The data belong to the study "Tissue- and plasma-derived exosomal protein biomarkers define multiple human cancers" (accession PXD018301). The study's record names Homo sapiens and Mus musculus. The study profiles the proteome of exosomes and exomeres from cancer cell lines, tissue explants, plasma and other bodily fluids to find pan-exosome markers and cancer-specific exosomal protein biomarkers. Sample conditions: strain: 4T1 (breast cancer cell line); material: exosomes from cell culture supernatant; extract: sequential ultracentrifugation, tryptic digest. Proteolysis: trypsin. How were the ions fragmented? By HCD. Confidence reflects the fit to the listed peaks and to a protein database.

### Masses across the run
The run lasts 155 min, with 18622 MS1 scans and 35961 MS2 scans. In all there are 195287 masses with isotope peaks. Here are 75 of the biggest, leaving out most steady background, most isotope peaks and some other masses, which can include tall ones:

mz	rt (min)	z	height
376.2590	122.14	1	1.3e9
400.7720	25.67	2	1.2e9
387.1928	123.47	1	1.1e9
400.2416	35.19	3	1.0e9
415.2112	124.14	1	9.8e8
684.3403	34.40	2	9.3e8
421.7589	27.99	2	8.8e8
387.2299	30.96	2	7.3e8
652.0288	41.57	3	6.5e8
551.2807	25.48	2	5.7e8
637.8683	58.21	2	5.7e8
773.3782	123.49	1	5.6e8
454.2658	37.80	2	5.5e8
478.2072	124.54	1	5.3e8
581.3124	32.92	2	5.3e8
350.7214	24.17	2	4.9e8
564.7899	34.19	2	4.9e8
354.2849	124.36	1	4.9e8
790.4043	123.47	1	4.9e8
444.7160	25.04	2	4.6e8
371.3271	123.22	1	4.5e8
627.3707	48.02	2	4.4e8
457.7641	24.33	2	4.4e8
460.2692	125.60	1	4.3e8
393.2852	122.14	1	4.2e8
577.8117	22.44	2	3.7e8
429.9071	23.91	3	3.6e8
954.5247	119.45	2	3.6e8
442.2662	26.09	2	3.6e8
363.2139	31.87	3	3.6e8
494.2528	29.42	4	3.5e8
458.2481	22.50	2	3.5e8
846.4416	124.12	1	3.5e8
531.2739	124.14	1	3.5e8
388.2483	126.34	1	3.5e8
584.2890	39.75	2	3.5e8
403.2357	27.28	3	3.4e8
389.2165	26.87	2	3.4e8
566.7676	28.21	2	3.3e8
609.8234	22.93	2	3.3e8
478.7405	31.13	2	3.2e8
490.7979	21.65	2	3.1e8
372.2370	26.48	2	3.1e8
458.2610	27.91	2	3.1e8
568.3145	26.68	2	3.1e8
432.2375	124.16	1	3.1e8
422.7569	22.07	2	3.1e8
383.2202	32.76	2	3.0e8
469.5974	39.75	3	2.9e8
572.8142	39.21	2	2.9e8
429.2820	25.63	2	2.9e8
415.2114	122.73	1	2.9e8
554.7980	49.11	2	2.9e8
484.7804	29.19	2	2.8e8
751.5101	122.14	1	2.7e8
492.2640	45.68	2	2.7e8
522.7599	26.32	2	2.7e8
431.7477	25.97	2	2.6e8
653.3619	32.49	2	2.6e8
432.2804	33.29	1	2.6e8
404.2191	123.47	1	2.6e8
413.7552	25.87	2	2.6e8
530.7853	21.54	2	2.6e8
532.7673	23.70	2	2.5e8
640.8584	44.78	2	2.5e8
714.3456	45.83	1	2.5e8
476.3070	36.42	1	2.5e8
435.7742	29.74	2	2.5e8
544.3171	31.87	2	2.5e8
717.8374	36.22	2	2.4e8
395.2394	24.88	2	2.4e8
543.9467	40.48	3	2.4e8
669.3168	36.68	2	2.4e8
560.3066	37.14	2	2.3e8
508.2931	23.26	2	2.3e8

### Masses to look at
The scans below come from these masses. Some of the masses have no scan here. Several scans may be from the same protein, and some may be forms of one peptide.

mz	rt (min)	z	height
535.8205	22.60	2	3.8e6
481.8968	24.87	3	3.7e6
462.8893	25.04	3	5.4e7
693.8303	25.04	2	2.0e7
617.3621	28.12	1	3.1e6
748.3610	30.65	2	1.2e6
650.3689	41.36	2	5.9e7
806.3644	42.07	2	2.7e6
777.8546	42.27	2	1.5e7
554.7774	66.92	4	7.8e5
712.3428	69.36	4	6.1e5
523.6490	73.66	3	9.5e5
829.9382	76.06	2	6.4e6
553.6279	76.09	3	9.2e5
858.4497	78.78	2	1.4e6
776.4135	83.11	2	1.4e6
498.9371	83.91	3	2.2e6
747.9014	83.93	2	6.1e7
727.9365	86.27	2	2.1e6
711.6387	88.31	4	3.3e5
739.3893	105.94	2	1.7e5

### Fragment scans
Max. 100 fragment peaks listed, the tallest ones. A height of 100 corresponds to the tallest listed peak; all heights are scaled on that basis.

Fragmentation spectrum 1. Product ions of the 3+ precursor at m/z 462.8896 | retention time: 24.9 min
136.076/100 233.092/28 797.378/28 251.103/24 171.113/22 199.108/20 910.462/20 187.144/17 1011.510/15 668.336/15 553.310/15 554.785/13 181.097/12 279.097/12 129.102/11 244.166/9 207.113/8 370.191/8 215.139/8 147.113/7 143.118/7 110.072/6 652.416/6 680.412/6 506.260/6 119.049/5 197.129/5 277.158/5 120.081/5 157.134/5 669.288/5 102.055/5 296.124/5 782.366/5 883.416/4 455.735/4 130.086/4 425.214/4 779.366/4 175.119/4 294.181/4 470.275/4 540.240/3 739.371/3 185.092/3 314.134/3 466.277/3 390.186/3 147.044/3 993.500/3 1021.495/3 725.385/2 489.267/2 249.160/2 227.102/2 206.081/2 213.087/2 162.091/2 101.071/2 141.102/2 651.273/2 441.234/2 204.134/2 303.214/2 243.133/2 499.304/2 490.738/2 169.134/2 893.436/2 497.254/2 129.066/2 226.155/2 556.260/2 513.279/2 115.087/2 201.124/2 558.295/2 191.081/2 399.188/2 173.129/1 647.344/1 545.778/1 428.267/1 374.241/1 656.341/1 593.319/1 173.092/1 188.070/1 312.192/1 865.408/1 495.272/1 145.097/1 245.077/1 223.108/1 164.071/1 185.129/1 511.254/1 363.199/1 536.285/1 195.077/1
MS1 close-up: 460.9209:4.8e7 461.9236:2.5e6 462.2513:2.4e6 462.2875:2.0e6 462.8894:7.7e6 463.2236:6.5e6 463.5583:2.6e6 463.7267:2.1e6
Peptide: YDPTIEDSYRK
Confidence: 0.99
Alternative assignments: n/a
From: Ras-related protein Rap-1b (Rap1b, Q99JI6) (or a close relative)
Ions assigned: 136.076 [immonium Y] | 797.378 [y6] | 251.103 [a2] | 171.113 [int PT-28] | 199.108 [int PT] | 910.462 [y7] | 187.144 [int TI-28] | 1011.510 [y8] | 668.336 [y5] | 553.310 [y4] | 554.785 [y9^2+] | 181.097 [int PT-18] | 279.097 [b2] | 129.102 [y1-18] | 370.191 [y9^3+] | 215.139 [int TI] | 147.113 [y1] | 506.260 [y8^2+] | 197.129 [int TI-18] | 277.158 [y4^2+] | 102.055 [immonium E] | 296.124 [int DPT-18] | 455.735 [y7^2+] | 130.086 [y1-17] | 779.366 [y6-18] | 294.181 [int PTI-18] | 185.092 [int DP-28] | 314.134 [int DPT] | 466.277 [y3] | 390.186 [y6-18^2+] | 993.500 [y8-18] | 213.087 [int DP] | 441.234 [int PTIE] | 303.214 [y2] | 243.133 [int IE] | 893.436 [y7-17] | 497.254 [y8-18^2+] | 556.260 [int PTIED] | 545.778 [y9-18^2+] | 312.192 [int PTI] | 245.077 [int ED] | 536.285 [y4-17]

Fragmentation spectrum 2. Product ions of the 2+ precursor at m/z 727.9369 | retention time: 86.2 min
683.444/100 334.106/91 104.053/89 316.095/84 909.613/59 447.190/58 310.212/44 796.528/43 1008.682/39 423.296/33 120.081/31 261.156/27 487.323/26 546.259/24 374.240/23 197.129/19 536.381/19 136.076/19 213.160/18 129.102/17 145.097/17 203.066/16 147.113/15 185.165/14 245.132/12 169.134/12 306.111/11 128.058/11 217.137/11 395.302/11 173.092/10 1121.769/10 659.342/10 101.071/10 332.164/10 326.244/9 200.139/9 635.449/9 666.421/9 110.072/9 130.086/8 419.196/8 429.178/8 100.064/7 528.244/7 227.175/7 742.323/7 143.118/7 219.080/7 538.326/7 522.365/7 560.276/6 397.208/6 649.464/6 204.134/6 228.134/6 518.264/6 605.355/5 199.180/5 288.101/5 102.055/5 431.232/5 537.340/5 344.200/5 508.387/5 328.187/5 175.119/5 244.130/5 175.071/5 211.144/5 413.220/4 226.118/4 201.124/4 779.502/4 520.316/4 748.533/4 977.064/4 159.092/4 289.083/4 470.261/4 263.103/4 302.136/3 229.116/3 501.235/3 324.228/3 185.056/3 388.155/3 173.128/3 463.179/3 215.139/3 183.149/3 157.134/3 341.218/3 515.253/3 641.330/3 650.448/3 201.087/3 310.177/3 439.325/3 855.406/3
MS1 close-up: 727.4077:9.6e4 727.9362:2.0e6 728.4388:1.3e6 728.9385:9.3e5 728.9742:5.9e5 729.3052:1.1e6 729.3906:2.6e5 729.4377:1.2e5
Peptide: DSMLVLLPVLLNK
Confidence: 0.99
Alternative assignments: n/a
From: Syntaxin-binding protein 3 (Stxbp3, Q60770)
Ions assigned: 683.444 [y6] | 334.106 [b3] | 104.053 [immonium M] | 316.095 [b3-18] | 909.613 [y8] | 447.190 [b4] | 310.212 [int LPV] | 796.528 [y7] | 1008.682 [y9] | 423.296 [int VLLP] | 261.156 [y2] | 487.323 [y4] | 546.259 [b5] | 374.240 [y3] | 197.129 [int PV] | 213.160 [int LV] | 129.102 [y1-18] | 203.066 [b2] | 147.113 [y1] | 185.165 [int LV-28] | 245.132 [int ML] | 169.134 [int PV-28] | 306.111 [a3] | 217.137 [int ML-28] | 1121.769 [y10] | 659.342 [b6] | 332.164 [int SML] | 326.244 [int LVL] | 200.139 [int LN-28] | 666.421 [y6-17] | 130.086 [y1-17] | 419.196 [a4] | 429.178 [b4-18] | 528.244 [b5-18] | 227.175 [int LL] | 219.080 [int SM] | 228.134 [int LN] | 518.264 [a5] | 199.180 [int LL-28] | 431.232 [int SMLV] | 537.340 [int PVLLN] | 344.200 [int MLV] | 244.130 [y2-17] | 175.071 [a2] | 211.144 [int LP] | 779.502 [y7-17] | 324.228 [int LLP] | 185.056 [b2-18] | 183.149 [int LP-28] | 341.218 [int LLN] | 641.330 [b6-18] | 439.325 [int LVLL]

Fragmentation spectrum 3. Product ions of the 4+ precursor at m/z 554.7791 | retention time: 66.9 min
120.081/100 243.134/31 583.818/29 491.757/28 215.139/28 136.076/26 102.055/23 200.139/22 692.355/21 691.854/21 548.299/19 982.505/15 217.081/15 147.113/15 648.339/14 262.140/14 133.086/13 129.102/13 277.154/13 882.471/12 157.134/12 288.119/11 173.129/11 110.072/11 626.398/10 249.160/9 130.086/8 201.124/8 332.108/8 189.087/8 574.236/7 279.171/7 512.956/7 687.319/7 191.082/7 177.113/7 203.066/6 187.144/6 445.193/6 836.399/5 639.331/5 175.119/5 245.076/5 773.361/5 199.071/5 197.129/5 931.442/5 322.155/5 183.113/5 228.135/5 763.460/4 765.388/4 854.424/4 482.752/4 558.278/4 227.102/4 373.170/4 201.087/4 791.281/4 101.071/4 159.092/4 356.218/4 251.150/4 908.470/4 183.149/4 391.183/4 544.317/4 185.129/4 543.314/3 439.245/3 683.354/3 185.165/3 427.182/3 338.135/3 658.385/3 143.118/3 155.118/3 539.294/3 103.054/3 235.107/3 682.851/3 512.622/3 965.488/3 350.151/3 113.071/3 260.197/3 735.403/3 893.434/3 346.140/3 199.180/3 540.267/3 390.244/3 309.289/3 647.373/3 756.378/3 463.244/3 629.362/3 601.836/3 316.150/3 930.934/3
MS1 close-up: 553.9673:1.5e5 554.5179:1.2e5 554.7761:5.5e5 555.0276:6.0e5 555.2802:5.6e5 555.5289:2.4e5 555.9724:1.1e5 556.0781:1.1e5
Peptide: LEISDEFSEAIGALRGHEDK
Confidence: 0.99
Alternative assignments: n/a
From: EH domain-containing protein 2 (Ehd2, Q8BH64)
Ions assigned: 120.081 [immonium F] | 243.134 [b2] | 583.818 [y11^2+] | 491.757 [y9^2+] | 215.139 [a2] | 102.055 [immonium E] | 692.355 [y13^2+ isotope] | 691.854 [y13^2+] | 548.299 [y10^2+] | 982.505 [y9] | 217.081 [int SE] | 147.113 [y1] | 648.339 [y12^2+] | 262.140 [y2] | 129.102 [y1-18] | 157.134 [int AI-28] | 288.119 [int SEA] | 173.129 [int IS-28] | 110.072 [immonium H] | 130.086 [y1-17] | 201.124 [int IS] | 332.108 [int SDE] | 189.087 [int SE-28] | 687.319 [b6] | 203.066 [int SD] | 445.193 [int EISD] | 639.331 [y12-18^2+] | 245.076 [int DE] | 199.071 [int SE-18] | 931.442 [y17^2+ isotope] | 183.113 [int IS-18] | 765.388 [y14^2+] | 482.752 [y9-18^2+] | 558.278 [b5] | 373.170 [y3-18] | 201.087 [int EA] | 356.218 [b3] | 391.183 [y3] | 185.129 [int AI] | 683.354 [y13-18^2+ isotope] | 539.294 [y10-18^2+] | 235.107 [int FS] | 682.851 [y13-18^2+] | 965.488 [y9-17] | 540.267 [b5-18] | 756.378 [y14-18^2+] | 463.244 [y8^2+] | 316.150 [int ISD] | 930.934 [y17^2+]

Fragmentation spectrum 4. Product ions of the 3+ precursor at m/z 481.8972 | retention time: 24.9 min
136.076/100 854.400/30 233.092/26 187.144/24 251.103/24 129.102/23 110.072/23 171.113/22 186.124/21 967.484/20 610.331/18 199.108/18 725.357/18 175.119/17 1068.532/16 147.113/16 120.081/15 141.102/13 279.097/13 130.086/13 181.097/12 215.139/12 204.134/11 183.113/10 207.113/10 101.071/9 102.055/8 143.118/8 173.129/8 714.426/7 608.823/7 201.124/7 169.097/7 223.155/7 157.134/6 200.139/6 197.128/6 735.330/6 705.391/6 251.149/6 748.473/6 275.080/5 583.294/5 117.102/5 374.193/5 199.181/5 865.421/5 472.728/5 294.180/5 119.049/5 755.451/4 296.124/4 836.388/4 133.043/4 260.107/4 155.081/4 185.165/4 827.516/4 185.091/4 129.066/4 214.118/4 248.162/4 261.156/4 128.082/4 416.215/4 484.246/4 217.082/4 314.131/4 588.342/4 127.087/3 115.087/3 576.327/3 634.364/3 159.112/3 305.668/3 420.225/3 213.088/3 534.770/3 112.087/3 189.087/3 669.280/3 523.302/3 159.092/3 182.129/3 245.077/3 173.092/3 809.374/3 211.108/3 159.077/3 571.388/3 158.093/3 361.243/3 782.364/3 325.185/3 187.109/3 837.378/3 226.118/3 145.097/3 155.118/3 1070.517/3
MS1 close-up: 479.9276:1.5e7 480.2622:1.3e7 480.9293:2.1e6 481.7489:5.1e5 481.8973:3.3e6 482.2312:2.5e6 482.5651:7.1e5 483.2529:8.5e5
Peptide: no peptide assigned

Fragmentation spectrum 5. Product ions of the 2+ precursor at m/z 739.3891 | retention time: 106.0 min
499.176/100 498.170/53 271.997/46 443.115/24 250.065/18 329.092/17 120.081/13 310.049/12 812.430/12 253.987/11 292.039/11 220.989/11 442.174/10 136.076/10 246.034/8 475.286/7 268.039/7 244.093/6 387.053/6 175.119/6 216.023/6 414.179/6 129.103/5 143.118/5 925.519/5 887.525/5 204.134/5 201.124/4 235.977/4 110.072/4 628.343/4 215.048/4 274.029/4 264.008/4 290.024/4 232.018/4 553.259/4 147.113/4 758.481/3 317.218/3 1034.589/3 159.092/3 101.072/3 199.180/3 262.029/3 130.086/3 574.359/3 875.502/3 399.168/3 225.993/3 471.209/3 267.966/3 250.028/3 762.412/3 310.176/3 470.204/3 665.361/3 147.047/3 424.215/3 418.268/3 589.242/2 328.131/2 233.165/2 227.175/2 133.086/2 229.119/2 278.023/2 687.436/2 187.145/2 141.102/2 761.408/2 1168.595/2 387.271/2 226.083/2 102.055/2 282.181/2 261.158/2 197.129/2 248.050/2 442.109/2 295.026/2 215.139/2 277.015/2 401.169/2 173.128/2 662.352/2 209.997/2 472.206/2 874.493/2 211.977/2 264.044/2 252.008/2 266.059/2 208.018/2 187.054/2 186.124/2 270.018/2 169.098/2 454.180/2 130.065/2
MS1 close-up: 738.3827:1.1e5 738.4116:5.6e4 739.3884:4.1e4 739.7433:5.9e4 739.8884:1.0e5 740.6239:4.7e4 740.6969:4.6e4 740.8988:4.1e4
Peptide: IN[-17.0265]VNEIFYDLVR
Confidence: 0.35
Alternative assignments: n/a
From: Ras-related protein Rap-1b (Rap1b, Q99JI6) (or a close relative), if the peptide is right
Ions assigned: 120.081 [immonium F] | 812.430 [y6] | 136.076 [immonium Y] | 175.119 [y1] | 925.519 [y7] | 553.259 [b5] | 310.176 [b3] | 665.361 [y5] | 424.215 [b4] | 1168.595 [y9] | 387.271 [y3] | 102.055 [immonium E] | 282.181 [a3]

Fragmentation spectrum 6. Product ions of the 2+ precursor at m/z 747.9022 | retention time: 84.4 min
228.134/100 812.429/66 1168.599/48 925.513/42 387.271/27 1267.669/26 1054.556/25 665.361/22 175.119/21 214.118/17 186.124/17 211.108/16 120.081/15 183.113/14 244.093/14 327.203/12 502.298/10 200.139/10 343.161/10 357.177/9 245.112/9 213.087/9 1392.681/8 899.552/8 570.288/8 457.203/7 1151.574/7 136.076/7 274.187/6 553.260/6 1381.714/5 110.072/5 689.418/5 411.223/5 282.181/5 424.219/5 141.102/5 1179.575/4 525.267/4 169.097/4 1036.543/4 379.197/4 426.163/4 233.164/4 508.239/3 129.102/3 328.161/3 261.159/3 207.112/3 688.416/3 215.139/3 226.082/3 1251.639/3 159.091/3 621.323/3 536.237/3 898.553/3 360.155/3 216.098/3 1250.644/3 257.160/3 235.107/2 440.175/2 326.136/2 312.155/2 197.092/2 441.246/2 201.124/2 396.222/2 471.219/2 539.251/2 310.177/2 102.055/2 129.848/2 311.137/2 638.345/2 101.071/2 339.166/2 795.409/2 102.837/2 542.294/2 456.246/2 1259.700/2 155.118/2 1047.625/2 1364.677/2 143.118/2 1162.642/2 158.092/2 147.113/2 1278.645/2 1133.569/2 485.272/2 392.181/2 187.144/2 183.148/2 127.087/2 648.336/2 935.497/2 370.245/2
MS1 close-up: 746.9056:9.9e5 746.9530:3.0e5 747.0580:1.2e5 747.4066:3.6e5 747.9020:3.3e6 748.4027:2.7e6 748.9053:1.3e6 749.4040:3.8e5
Peptide: INVNEIFYDLVR
Confidence: 0.99
Alternative assignments: n/a
From: Ras-related protein Rap-1b (Rap1b, Q99JI6) (or a close relative)
Ions assigned: 228.134 [b2] | 812.429 [y6] | 1168.599 [y9] | 925.513 [y7] | 387.271 [y3] | 1267.669 [y10] | 1054.556 [y8] | 665.361 [y5] | 175.119 [y1] | 214.118 [int NV] | 186.124 [int NV-28] | 211.108 [b2-17] | 120.081 [immonium F] | 244.093 [int NE] | 327.203 [b3] | 502.298 [y4] | 200.139 [a2] | 343.161 [int VNE] | 357.177 [int NEI] | 570.288 [b5] | 457.203 [int NVNE] | 1151.574 [y9-17] | 136.076 [immonium Y] | 274.187 [y2] | 553.260 [b5-17] | 1381.714 [y11] | 424.219 [b4-17] | 1036.543 [y8-18] | 426.163 [int FYD] | 233.164 [int IF-28] | 328.161 [int NVN] | 261.159 [int IF] | 226.082 [int NE-18] | 1251.639 [y10-17 isotope] | 216.098 [int NE-28] | 1250.644 [y10-17] | 257.160 [y2-17] | 441.246 [b4] | 539.251 [int IFYD] | 310.177 [b3-17] | 102.055 [immonium E] | 311.137 [int FY] | 339.166 [int NEI-18] | 795.409 [y6-17] | 542.294 [a5] | 456.246 [int VNEI] | 1364.677 [y11-17] | 158.092 [y1-17] | 485.272 [y4-17] | 392.181 [int YDL] | 648.336 [y5-17] | 370.245 [y3-17]

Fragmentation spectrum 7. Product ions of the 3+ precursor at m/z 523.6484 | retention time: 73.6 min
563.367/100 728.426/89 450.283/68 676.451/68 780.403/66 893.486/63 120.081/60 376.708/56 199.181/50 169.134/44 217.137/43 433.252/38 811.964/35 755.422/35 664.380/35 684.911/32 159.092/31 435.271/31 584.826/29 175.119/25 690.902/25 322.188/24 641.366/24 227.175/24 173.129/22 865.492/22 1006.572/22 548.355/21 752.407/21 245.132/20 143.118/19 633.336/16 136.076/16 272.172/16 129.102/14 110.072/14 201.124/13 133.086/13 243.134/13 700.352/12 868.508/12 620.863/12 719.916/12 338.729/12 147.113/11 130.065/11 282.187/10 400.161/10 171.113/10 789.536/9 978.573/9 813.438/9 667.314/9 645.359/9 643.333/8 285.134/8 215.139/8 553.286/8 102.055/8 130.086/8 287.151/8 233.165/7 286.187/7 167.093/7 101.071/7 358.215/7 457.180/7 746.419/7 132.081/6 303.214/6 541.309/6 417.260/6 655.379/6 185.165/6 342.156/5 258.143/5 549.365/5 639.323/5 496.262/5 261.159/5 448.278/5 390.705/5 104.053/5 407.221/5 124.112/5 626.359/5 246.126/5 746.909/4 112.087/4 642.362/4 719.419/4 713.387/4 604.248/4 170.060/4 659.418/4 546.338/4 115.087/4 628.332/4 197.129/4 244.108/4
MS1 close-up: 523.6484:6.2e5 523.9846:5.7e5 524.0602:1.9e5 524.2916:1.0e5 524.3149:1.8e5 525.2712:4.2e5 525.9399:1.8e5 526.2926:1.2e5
Peptide: LSFREFLLIFRK
Confidence: 0.99
Alternative assignments: n/a
From: EF-hand domain-containing protein D2 (Efhd2, Q9D8Y0)
Ions assigned: 563.367 [y4] | 728.426 [y11^2+] | 450.283 [y3] | 676.451 [y5] | 780.403 [b6] | 893.486 [b7] | 120.081 [immonium F] | 199.181 [int LL-28] | 433.252 [y3-17] | 684.911 [y10^2+] | 227.175 [int LL] | 173.129 [a2] | 865.492 [a7] | 1006.572 [b8] | 752.407 [a6] | 633.336 [b5] | 129.102 [y1-18] | 201.124 [b2] | 719.916 [y11-17^2+] | 338.729 [y5^2+] | 147.113 [y1] | 282.187 [y4^2+] | 789.536 [y6] | 978.573 [a8] | 102.055 [immonium E] | 130.086 [y1-17] | 233.165 [int FL-28] | 286.187 [y2-17] | 303.214 [y2] | 417.260 [int IFR] | 261.159 [int FL] | 390.705 [b6^2+] | 112.087 [immonium R-17] | 719.419 [y11-18^2+] | 659.418 [y5-17] | 546.338 [y4-17]

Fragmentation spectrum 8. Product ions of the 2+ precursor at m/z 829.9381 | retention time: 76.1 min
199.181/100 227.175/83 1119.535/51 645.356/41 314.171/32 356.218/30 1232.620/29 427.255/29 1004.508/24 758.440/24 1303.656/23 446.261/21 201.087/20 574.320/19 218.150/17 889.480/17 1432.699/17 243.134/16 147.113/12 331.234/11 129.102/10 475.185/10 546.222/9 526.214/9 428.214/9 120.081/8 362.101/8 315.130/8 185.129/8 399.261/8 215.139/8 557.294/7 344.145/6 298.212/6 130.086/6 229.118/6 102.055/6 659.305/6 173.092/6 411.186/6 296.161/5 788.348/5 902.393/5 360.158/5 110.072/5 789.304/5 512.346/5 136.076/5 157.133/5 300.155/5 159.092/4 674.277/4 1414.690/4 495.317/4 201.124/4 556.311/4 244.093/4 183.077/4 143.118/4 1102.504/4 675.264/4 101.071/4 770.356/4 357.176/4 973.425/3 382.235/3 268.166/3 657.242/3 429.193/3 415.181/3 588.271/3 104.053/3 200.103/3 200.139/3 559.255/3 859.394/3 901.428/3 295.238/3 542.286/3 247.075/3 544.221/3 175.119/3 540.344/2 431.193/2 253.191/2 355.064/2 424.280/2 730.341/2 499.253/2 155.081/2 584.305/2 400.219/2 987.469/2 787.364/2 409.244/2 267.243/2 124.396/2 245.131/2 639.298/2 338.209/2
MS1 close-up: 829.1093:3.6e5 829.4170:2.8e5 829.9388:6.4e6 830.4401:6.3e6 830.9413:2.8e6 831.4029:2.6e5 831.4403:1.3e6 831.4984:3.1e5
Peptide: LLEALDDMLAQDIAK
Confidence: 0.99
Alternative assignments: n/a
From: EH domain-containing protein 2 (Ehd2, Q8BH64)
Ions assigned: 199.181 [a2] | 227.175 [b2] | 1119.535 [y10] | 645.356 [y6] | 314.171 [int LEA] | 356.218 [b3] | 1232.620 [y11] | 427.255 [b4] | 1004.508 [y9] | 758.440 [y7] | 1303.656 [y12] | 446.261 [y4] | 201.087 [int EA] | 574.320 [y5] | 218.150 [y2] | 889.480 [y8] | 1432.699 [y13] | 243.134 [int LE] | 147.113 [y1] | 331.234 [y3] | 129.102 [y1-18] | 475.185 [int LDDM] | 428.214 [int LAQD] | 362.101 [int DDM] | 315.130 [int AQD] | 185.129 [int AL] | 399.261 [a4] | 215.139 [int LE-28] | 557.294 [y5-17] | 344.145 [int LDD] | 130.086 [y1-17] | 229.118 [int LD] | 102.055 [immonium E] | 173.092 [int EA-28] | 296.161 [int LEA-18] | 360.158 [int DML] | 512.346 [a5] | 157.133 [int AL-28] | 300.155 [int ALD] | 1414.690 [y13-18] | 201.124 [y2-17] | 556.311 [y5-18] | 244.093 [int QD] | 183.077 [int EA-18] | 1102.504 [y10-17] | 101.071 [immonium Q] | 357.176 [int QDI] | 415.181 [int ALDD] | 104.053 [immonium M] | 200.103 [int AQ] | 200.139 [y2-18] | 901.428 [b8] | 247.075 [int DM] | 540.344 [b5] | 431.193 [int DMLA] | 409.244 [b4-18] | 245.131 [int ML] | 338.209 [b3-18]

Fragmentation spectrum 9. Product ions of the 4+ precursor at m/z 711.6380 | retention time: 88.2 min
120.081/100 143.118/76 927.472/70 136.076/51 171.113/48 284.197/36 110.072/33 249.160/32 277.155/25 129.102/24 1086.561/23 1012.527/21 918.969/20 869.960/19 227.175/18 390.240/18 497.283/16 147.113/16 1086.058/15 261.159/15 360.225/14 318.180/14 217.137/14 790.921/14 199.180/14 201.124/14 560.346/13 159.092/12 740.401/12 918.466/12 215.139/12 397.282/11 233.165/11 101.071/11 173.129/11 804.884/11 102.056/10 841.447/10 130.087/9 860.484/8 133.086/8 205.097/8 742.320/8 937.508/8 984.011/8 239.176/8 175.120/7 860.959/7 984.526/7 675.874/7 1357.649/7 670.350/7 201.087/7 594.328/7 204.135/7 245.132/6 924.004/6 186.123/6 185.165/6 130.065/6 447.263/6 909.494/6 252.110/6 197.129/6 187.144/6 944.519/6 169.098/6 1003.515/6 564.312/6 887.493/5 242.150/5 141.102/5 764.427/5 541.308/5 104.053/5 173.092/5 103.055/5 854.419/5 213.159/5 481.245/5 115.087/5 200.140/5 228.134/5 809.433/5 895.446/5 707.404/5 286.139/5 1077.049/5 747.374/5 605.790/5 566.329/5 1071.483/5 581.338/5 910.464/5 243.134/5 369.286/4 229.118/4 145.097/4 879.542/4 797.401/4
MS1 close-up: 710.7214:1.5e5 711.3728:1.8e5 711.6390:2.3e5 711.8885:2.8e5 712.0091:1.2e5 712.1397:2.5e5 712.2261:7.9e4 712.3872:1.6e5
Peptide: AVLLYIFGIN[+0.9840]GTTEENLDRLIHNVK
Confidence: 0.99
Alternative assignments: n/a
From: Syntaxin-binding protein 3 (Stxbp3, Q60770)
Ions assigned: 120.081 [immonium F] | 143.118 [a2] | 927.472 [y16^2+] | 136.076 [immonium Y] | 171.113 [b2] | 284.197 [b3] | 110.072 [immonium H] | 249.160 [int LY-28] | 277.155 [int LY] | 129.102 [y1-18] | 1086.561 [y19^2+ isotope] | 1012.527 [y18^2+] | 918.969 [y16-17^2+] | 869.960 [y15^2+] | 227.175 [int LL] | 390.240 [int LLY] | 497.283 [y4] | 147.113 [y1] | 1086.058 [y19^2+] | 261.159 [int IF] | 360.225 [y3] | 318.180 [int IFG] | 790.921 [y13^2+] | 199.180 [int LL-28] | 201.124 [int IN[+0.9840]-28] | 560.346 [b5] | 740.401 [y12^2+] | 918.466 [y16-18^2+] | 397.282 [b4] | 233.165 [int IF-28] | 102.056 [immonium E] | 841.447 [y14^2+] | 130.087 [y1-17] | 205.097 [int FG] | 984.011 [y17^2+] | 860.959 [y15-18^2+] | 675.874 [y11^2+] | 185.165 [int VL-28] | 252.110 [int HN] | 1003.515 [y18-18^2+] | 213.159 [int VL] | 481.245 [int YIFG] | 200.140 [int NL-28] | 228.134 [int NL] | 286.139 [int GIN[+0.9840]] | 1077.049 [y19-18^2+] | 369.286 [a4] | 229.118 [int IN[+0.9840]]

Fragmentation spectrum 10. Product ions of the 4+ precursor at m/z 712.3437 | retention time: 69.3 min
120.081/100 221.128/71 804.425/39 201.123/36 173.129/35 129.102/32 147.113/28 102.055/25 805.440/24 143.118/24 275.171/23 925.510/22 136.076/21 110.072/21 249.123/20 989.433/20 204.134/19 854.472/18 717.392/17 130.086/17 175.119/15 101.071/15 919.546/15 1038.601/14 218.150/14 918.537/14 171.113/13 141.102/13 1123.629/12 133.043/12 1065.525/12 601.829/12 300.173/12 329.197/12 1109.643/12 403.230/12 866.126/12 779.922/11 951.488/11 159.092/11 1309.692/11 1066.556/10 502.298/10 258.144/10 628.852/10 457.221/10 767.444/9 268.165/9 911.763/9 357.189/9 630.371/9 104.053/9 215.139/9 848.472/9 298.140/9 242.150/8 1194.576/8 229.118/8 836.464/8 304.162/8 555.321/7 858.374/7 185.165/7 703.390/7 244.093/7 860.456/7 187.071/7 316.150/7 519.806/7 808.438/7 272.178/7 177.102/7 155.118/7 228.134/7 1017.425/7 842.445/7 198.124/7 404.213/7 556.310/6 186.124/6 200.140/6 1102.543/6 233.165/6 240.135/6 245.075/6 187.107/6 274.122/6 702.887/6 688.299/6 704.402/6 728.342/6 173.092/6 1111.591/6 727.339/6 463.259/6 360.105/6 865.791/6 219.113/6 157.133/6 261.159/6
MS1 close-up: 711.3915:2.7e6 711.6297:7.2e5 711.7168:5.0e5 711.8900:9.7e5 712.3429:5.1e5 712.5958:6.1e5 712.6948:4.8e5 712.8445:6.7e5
Peptide: LSDVDRDGMLDDEEFALASHLIE[+57.0215]AK
Confidence: 0.65
Alternative assignments: LSDVDRDGMLDDEEFALASH[+57.0215]LIEAK, 0.05
The peaks do not settle the modification site.
From: EH domain-containing protein 2 (Ehd2, Q8BH64), if the peptide is right
Ions assigned (best match): 120.081 [immonium F] | 201.123 [b2] | 173.129 [a2] | 129.102 [y1-18] | 147.113 [y1] | 102.055 [immonium E] | 925.510 [y8] | 110.072 [immonium H] | 989.433 [b9] | 854.472 [y7] | 130.086 [y1-17] | 1038.601 [y9] | 218.150 [y2] | 1109.643 [y10] | 628.852 [y11^2+] | 767.444 [y6] | 911.763 [y24^3+] | 630.371 [y5] | 104.053 [immonium M] | 298.140 [b3-18] | 836.464 [y7-18] | 555.321 [y10^2+] | 316.150 [b3] | 519.806 [y9^2+] | 404.213 [y3] | 200.140 [y2-18] | 463.259 [y8^2+] | 360.105 [int DDE]

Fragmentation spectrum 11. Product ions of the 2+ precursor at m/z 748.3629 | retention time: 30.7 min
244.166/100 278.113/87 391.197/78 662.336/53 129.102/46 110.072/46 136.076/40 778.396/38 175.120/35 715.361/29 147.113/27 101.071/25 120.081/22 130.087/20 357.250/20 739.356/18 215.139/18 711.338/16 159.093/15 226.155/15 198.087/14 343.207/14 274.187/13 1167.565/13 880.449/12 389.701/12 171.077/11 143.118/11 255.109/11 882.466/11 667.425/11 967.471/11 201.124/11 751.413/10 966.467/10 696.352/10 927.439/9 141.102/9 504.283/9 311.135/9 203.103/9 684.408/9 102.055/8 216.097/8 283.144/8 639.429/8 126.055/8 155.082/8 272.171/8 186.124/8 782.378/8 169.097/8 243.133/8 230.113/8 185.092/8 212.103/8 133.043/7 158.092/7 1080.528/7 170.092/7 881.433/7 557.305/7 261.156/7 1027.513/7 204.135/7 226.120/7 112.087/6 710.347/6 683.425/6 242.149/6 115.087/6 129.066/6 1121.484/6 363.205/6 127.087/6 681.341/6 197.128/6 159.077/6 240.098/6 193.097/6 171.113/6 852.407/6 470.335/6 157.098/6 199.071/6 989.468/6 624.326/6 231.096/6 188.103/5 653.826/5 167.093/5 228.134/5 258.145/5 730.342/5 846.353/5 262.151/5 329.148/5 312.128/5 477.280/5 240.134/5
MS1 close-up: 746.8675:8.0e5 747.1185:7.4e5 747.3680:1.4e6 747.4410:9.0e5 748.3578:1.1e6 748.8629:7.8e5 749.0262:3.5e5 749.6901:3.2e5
Peptide: D[+57.0215]RSAEETFQLSR
Confidence: 0.45
Alternative assignments: [+57.0215]-DRSAEETFQLSR, 0.40
The peaks do not settle the modification site.
From: Syntaxin-binding protein 3 (Stxbp3, Q60770)
Ions assigned (best match): 662.336 [y11^2+] | 175.120 [y1] | 101.071 [immonium Q] | 120.081 [immonium F] | 739.356 [parent-18^2+] | 1167.565 [y10] | 880.449 [y7] | 751.413 [y6] | 102.055 [immonium E] | 158.092 [y1-17] | 1080.528 [y9] | 112.087 [immonium R-17] | 1121.484 [b9] | 653.826 [y11-17^2+] | 846.353 [b7] | 262.151 [y2] | 312.128 [b2-17]

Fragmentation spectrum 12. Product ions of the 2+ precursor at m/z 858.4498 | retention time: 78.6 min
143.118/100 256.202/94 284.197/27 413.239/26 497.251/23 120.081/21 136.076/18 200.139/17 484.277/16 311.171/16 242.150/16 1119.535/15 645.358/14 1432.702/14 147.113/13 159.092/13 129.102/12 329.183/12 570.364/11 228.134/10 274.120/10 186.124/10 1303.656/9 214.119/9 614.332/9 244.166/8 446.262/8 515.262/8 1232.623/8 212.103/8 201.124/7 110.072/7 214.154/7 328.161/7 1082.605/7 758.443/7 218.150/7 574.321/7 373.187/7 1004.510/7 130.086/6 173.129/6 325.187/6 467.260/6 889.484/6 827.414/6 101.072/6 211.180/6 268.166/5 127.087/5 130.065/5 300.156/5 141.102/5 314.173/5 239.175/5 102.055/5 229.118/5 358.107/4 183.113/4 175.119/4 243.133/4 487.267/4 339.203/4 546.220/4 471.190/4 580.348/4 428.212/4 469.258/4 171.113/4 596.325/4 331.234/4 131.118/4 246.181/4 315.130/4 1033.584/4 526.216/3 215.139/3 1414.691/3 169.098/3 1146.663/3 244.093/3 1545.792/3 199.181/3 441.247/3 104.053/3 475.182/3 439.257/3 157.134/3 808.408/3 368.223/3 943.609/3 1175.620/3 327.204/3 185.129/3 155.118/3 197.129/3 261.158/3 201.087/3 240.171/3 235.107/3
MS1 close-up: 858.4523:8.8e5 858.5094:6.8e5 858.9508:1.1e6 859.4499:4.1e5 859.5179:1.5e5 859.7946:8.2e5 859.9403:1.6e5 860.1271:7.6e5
Against scan 8, this peptide measures about 57.02 Da heavier. Shared peaks include scan 8's y6, y7, y8, y9, y10, y11, y12 and y13. Moved by the same mass: that scan's b2 to 284.197, b3 to 413.239, b4 to 484.277.
Peptide: [+57.0215]-LLEALDDMLAQDIAK
Confidence: 0.85
Alternative assignments: n/a
From: EH domain-containing protein 2 (Ehd2, Q8BH64)
Ions assigned: 143.118 [a1] | 256.202 [a2] | 284.197 [b2] | 413.239 [b3] | 200.139 [y2-18] | 484.277 [b4] | 1119.535 [y10] | 645.358 [y6] | 1432.702 [y13] | 147.113 [y1] | 129.102 [y1-18] | 1303.656 [y12] | 446.262 [y4] | 1232.623 [y11] | 201.124 [y2-17] | 758.443 [y7] | 218.150 [y2] | 574.321 [y5] | 1004.510 [y9] | 130.086 [y1-17] | 889.484 [y8] | 827.414 [b7] | 101.072 [immonium Q] | 300.156 [int ALD] | 314.173 [int LEA] | 102.055 [immonium E] | 229.118 [int LD] | 243.133 [int LE] | 428.212 [int LAQD] | 171.113 [b1] | 331.234 [y3] | 315.130 [int AQD] | 215.139 [int LE-28] | 1414.691 [y13-18] | 244.093 [int QD] | 1545.792 [y14] | 104.053 [immonium M] | 157.134 [int AL-28] | 185.129 [int AL] | 201.087 [int EA]

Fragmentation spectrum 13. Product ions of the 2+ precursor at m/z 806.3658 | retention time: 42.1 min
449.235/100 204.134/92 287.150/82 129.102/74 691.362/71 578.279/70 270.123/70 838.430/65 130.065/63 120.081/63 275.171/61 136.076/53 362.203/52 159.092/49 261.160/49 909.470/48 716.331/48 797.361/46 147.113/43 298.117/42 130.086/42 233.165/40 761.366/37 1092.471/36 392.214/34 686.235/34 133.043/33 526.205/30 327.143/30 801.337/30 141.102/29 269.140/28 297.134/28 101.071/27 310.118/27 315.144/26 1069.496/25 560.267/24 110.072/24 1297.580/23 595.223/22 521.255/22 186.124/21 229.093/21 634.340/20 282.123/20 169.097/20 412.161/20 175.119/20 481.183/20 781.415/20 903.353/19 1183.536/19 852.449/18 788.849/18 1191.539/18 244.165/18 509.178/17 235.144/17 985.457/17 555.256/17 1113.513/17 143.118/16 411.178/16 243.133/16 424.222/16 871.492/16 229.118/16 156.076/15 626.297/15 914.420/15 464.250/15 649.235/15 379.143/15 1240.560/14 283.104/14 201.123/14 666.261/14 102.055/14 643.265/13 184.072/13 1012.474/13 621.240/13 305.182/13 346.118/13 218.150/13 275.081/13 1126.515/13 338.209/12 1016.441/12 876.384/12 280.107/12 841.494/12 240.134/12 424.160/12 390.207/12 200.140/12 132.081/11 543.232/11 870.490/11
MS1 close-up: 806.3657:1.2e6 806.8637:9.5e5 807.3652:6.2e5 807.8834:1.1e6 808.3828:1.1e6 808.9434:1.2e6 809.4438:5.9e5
Peptide: QWNNC[+57.0215]AFLE[+57.0215]SSAK
Confidence: 0.65
Alternative assignments: n/a
From: Ras-related protein Rap-1b (Rap1b, Q99JI6) (or a close relative), if the peptide is right
Ions assigned: 287.150 [a2] | 129.102 [y1-18] | 691.362 [y6] | 578.279 [y5] | 838.430 [y7] | 120.081 [immonium F] | 159.092 [immonium W] | 909.470 [y8] | 797.361 [parent-18^2+] | 147.113 [y1] | 298.117 [b2-17] | 130.086 [y1-17] | 392.214 [y4] | 686.235 [b5-17] | 133.043 [immonium C(cam)] | 526.205 [b4-17] | 297.134 [b2-18] | 101.071 [a1] | 315.144 [b2] | 1069.496 [y9] | 560.267 [y5-18] | 1297.580 [y11] | 412.161 [b3-17] | 903.353 [b7-18] | 1183.536 [y10] | 411.178 [b3-18] | 379.143 [int C[+57.0215]AF] | 201.123 [y2-17] | 305.182 [y3] | 346.118 [int NC[+57.0215]A] | 218.150 [y2] | 1016.441 [b8-18] | 200.140 [y2-18] | 543.232 [b4]

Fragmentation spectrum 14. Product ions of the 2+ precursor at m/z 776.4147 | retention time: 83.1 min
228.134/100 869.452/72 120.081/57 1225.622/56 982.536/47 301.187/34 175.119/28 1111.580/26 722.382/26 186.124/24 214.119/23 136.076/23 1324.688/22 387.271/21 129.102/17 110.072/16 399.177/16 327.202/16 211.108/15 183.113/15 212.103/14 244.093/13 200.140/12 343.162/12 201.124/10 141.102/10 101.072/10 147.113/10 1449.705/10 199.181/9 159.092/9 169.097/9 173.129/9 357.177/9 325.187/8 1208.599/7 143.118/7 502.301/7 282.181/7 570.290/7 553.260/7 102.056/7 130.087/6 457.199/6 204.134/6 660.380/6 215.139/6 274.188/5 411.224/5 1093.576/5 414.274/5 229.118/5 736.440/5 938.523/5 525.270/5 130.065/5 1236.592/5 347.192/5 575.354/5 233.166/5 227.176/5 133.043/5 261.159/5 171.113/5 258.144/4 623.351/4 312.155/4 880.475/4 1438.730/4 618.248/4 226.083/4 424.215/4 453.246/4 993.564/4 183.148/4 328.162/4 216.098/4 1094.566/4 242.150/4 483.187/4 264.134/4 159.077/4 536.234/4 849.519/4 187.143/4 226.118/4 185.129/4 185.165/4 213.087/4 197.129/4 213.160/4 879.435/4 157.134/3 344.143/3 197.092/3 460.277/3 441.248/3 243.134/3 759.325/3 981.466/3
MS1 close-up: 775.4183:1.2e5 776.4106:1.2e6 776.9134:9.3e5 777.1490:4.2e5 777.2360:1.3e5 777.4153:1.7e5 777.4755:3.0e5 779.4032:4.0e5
Compared with scan 6, the neutral mass is about 57.03 Da heavier. The peaks in common include that scan's b2, b3, b4, b5, y1, y2 and y3. Shifted by that mass: that scan's y5 to 722.382, y6 to 869.452, y7 to 982.536, y8 to 1111.580, y9 to 1225.622.
Peptide: INVNEIFYD[+57.0215]LVR
Confidence: 0.50
Alternative assignments: n/a
From: Ras-related protein Rap-1b (Rap1b, Q99JI6) (or a close relative), if the peptide is right
Ions assigned: 228.134 [b2] | 869.452 [y6] | 120.081 [immonium F] | 1225.622 [y9] | 982.536 [y7] | 175.119 [y1] | 1111.580 [y8] | 722.382 [y5] | 186.124 [int NV-28] | 214.119 [int NV] | 136.076 [immonium Y] | 1324.688 [y10] | 387.271 [y3] | 327.202 [b3] | 211.108 [b2-17] | 244.093 [int NE] | 200.140 [a2] | 343.162 [int VNE] | 357.177 [int NEI] | 1208.599 [y9-17] | 570.290 [b5] | 553.260 [b5-17] | 102.056 [immonium E] | 215.139 [int EI-28] | 274.188 [y2] | 1093.576 [y8-18] | 233.166 [int IF-28] | 261.159 [int IF] | 1438.730 [y11] | 226.083 [int NE-18] | 424.215 [b4-17] | 328.162 [int NVN] | 216.098 [int NE-28] | 483.187 [int FYD[+57.0215]] | 185.165 [int LV-28] | 213.160 [int LV] | 441.248 [b4] | 243.134 [int EI]

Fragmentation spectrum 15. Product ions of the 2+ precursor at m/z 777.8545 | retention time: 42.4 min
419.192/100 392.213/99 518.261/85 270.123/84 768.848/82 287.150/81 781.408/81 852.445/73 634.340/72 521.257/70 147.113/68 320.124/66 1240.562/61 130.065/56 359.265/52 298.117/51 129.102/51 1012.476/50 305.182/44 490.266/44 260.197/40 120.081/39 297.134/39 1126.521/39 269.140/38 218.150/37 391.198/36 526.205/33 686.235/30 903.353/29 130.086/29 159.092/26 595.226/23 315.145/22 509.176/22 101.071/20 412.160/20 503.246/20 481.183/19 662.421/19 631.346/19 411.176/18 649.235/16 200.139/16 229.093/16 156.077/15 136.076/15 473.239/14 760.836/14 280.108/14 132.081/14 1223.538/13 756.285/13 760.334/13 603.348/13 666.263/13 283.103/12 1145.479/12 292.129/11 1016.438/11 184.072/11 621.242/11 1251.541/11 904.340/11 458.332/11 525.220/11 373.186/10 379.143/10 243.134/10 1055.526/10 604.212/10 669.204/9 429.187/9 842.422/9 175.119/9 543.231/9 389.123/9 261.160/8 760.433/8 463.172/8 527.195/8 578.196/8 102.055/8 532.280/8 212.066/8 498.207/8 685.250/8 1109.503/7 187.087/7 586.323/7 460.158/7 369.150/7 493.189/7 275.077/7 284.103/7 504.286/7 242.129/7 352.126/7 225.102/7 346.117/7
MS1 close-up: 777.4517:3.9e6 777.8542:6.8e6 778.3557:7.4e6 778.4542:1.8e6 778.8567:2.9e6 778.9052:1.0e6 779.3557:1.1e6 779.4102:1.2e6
Peptide: QWNNC[+57.0215]AFLESSAK
Confidence: 0.99
Alternative assignments: n/a
From: Ras-related protein Rap-1b (Rap1b, Q99JI6) (or a close relative)
Ions assigned: 392.213 [y4] | 768.848 [parent-18^2+] | 287.150 [a2] | 781.408 [y7] | 852.445 [y8] | 634.340 [y6] | 521.257 [y5] | 147.113 [y1] | 1240.562 [y11] | 298.117 [b2-17] | 129.102 [y1-18] | 1012.476 [y9] | 305.182 [y3] | 120.081 [immonium F] | 297.134 [b2-18] | 1126.521 [y10] | 218.150 [y2] | 526.205 [b4-17] | 686.235 [b5-17] | 903.353 [b7-18] | 130.086 [y1-17] | 159.092 [immonium W] | 315.145 [b2] | 101.071 [a1] | 412.160 [b3-17] | 503.246 [y5-18] | 411.176 [b3-18] | 200.139 [y2-18] | 229.093 [int NN] | 1223.538 [y11-17] | 756.285 [b6-18] | 1145.479 [b9-18] | 1016.438 [b8-18] | 904.340 [b7-17] | 525.220 [b4-18] | 379.143 [int C[+57.0215]AF] | 243.134 [int LE] | 429.187 [b3] | 543.231 [b4] | 389.123 [int NNC[+57.0215]] | 261.160 [int FL] | 102.055 [immonium E] | 685.250 [b5-18] | 460.158 [int NNC[+57.0215]A] | 493.189 [int NC[+57.0215]AF] | 346.117 [int NC[+57.0215]A]

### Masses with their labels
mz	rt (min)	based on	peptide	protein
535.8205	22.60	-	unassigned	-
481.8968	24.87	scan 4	unassigned	-
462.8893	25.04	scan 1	YDPTIEDSYRK	Rap1b (or a close relative)
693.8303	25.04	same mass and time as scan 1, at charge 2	YDPTIEDSYRK	Rap1b (or a close relative)
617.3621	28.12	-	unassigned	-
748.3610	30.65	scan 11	D[+57.0215]RSAEETFQLSR (site uncertain)	Stxbp3
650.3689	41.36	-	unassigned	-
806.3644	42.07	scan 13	QWNNC[+57.0215]AFLE[+57.0215]SSAK (uncertain)	Rap1b (or a close relative), if the peptide is right
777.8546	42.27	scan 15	QWNNC[+57.0215]AFLESSAK	Rap1b (or a close relative)
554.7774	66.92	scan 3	LEISDEFSEAIGALRGHEDK	Ehd2
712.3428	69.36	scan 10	LSDVDRDGMLDDEEFALASHLIE[+57.0215]AK (uncertain)	Ehd2, if the peptide is right
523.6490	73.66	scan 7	LSFREFLLIFRK	Efhd2
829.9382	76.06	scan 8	LLEALDDMLAQDIAK	Ehd2
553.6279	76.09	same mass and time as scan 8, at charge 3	LLEALDDMLAQDIAK	Ehd2
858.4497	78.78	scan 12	[+57.0215]-LLEALDDMLAQDIAK	Ehd2
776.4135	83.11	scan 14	INVNEIFYD[+57.0215]LVR (uncertain)	Rap1b (or a close relative), if the peptide is right
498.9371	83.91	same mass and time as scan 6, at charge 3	INVNEIFYDLVR	Rap1b (or a close relative)
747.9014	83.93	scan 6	INVNEIFYDLVR	Rap1b (or a close relative)
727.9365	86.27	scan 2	DSMLVLLPVLLNK	Stxbp3
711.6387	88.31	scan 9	AVLLYIFGIN[+0.9840]GTTEENLDRLIHNVK	Stxbp3
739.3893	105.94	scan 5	IN[-17.0265]VNEIFYDLVR (only a guess)	Rap1b (or a close relative), if the peptide is right

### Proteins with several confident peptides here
- Scans 1, 6 and 15: 3 peptides of Ras-related protein Rap-1b (Rap1b, Q99JI6). These scans cover residues 32-42, 137-149 and 152-163 of its 184 residues. Each could also come from a close relative. Scans 5, 13 and 14 may belong here too.
- Scans 2, 9 and 11: 3 peptides of Syntaxin-binding protein 3 (Stxbp3, Q60770). These scans cover residues 385-397, 407-431 and 462-473 of its 592 residues.
- Scans 3, 8 and 12: 2 peptides of EH domain-containing protein 2 (Ehd2, Q8BH64). These scans cover residues 194-213 and 378-392 of its 543 residues. Scan 10 may belong here too.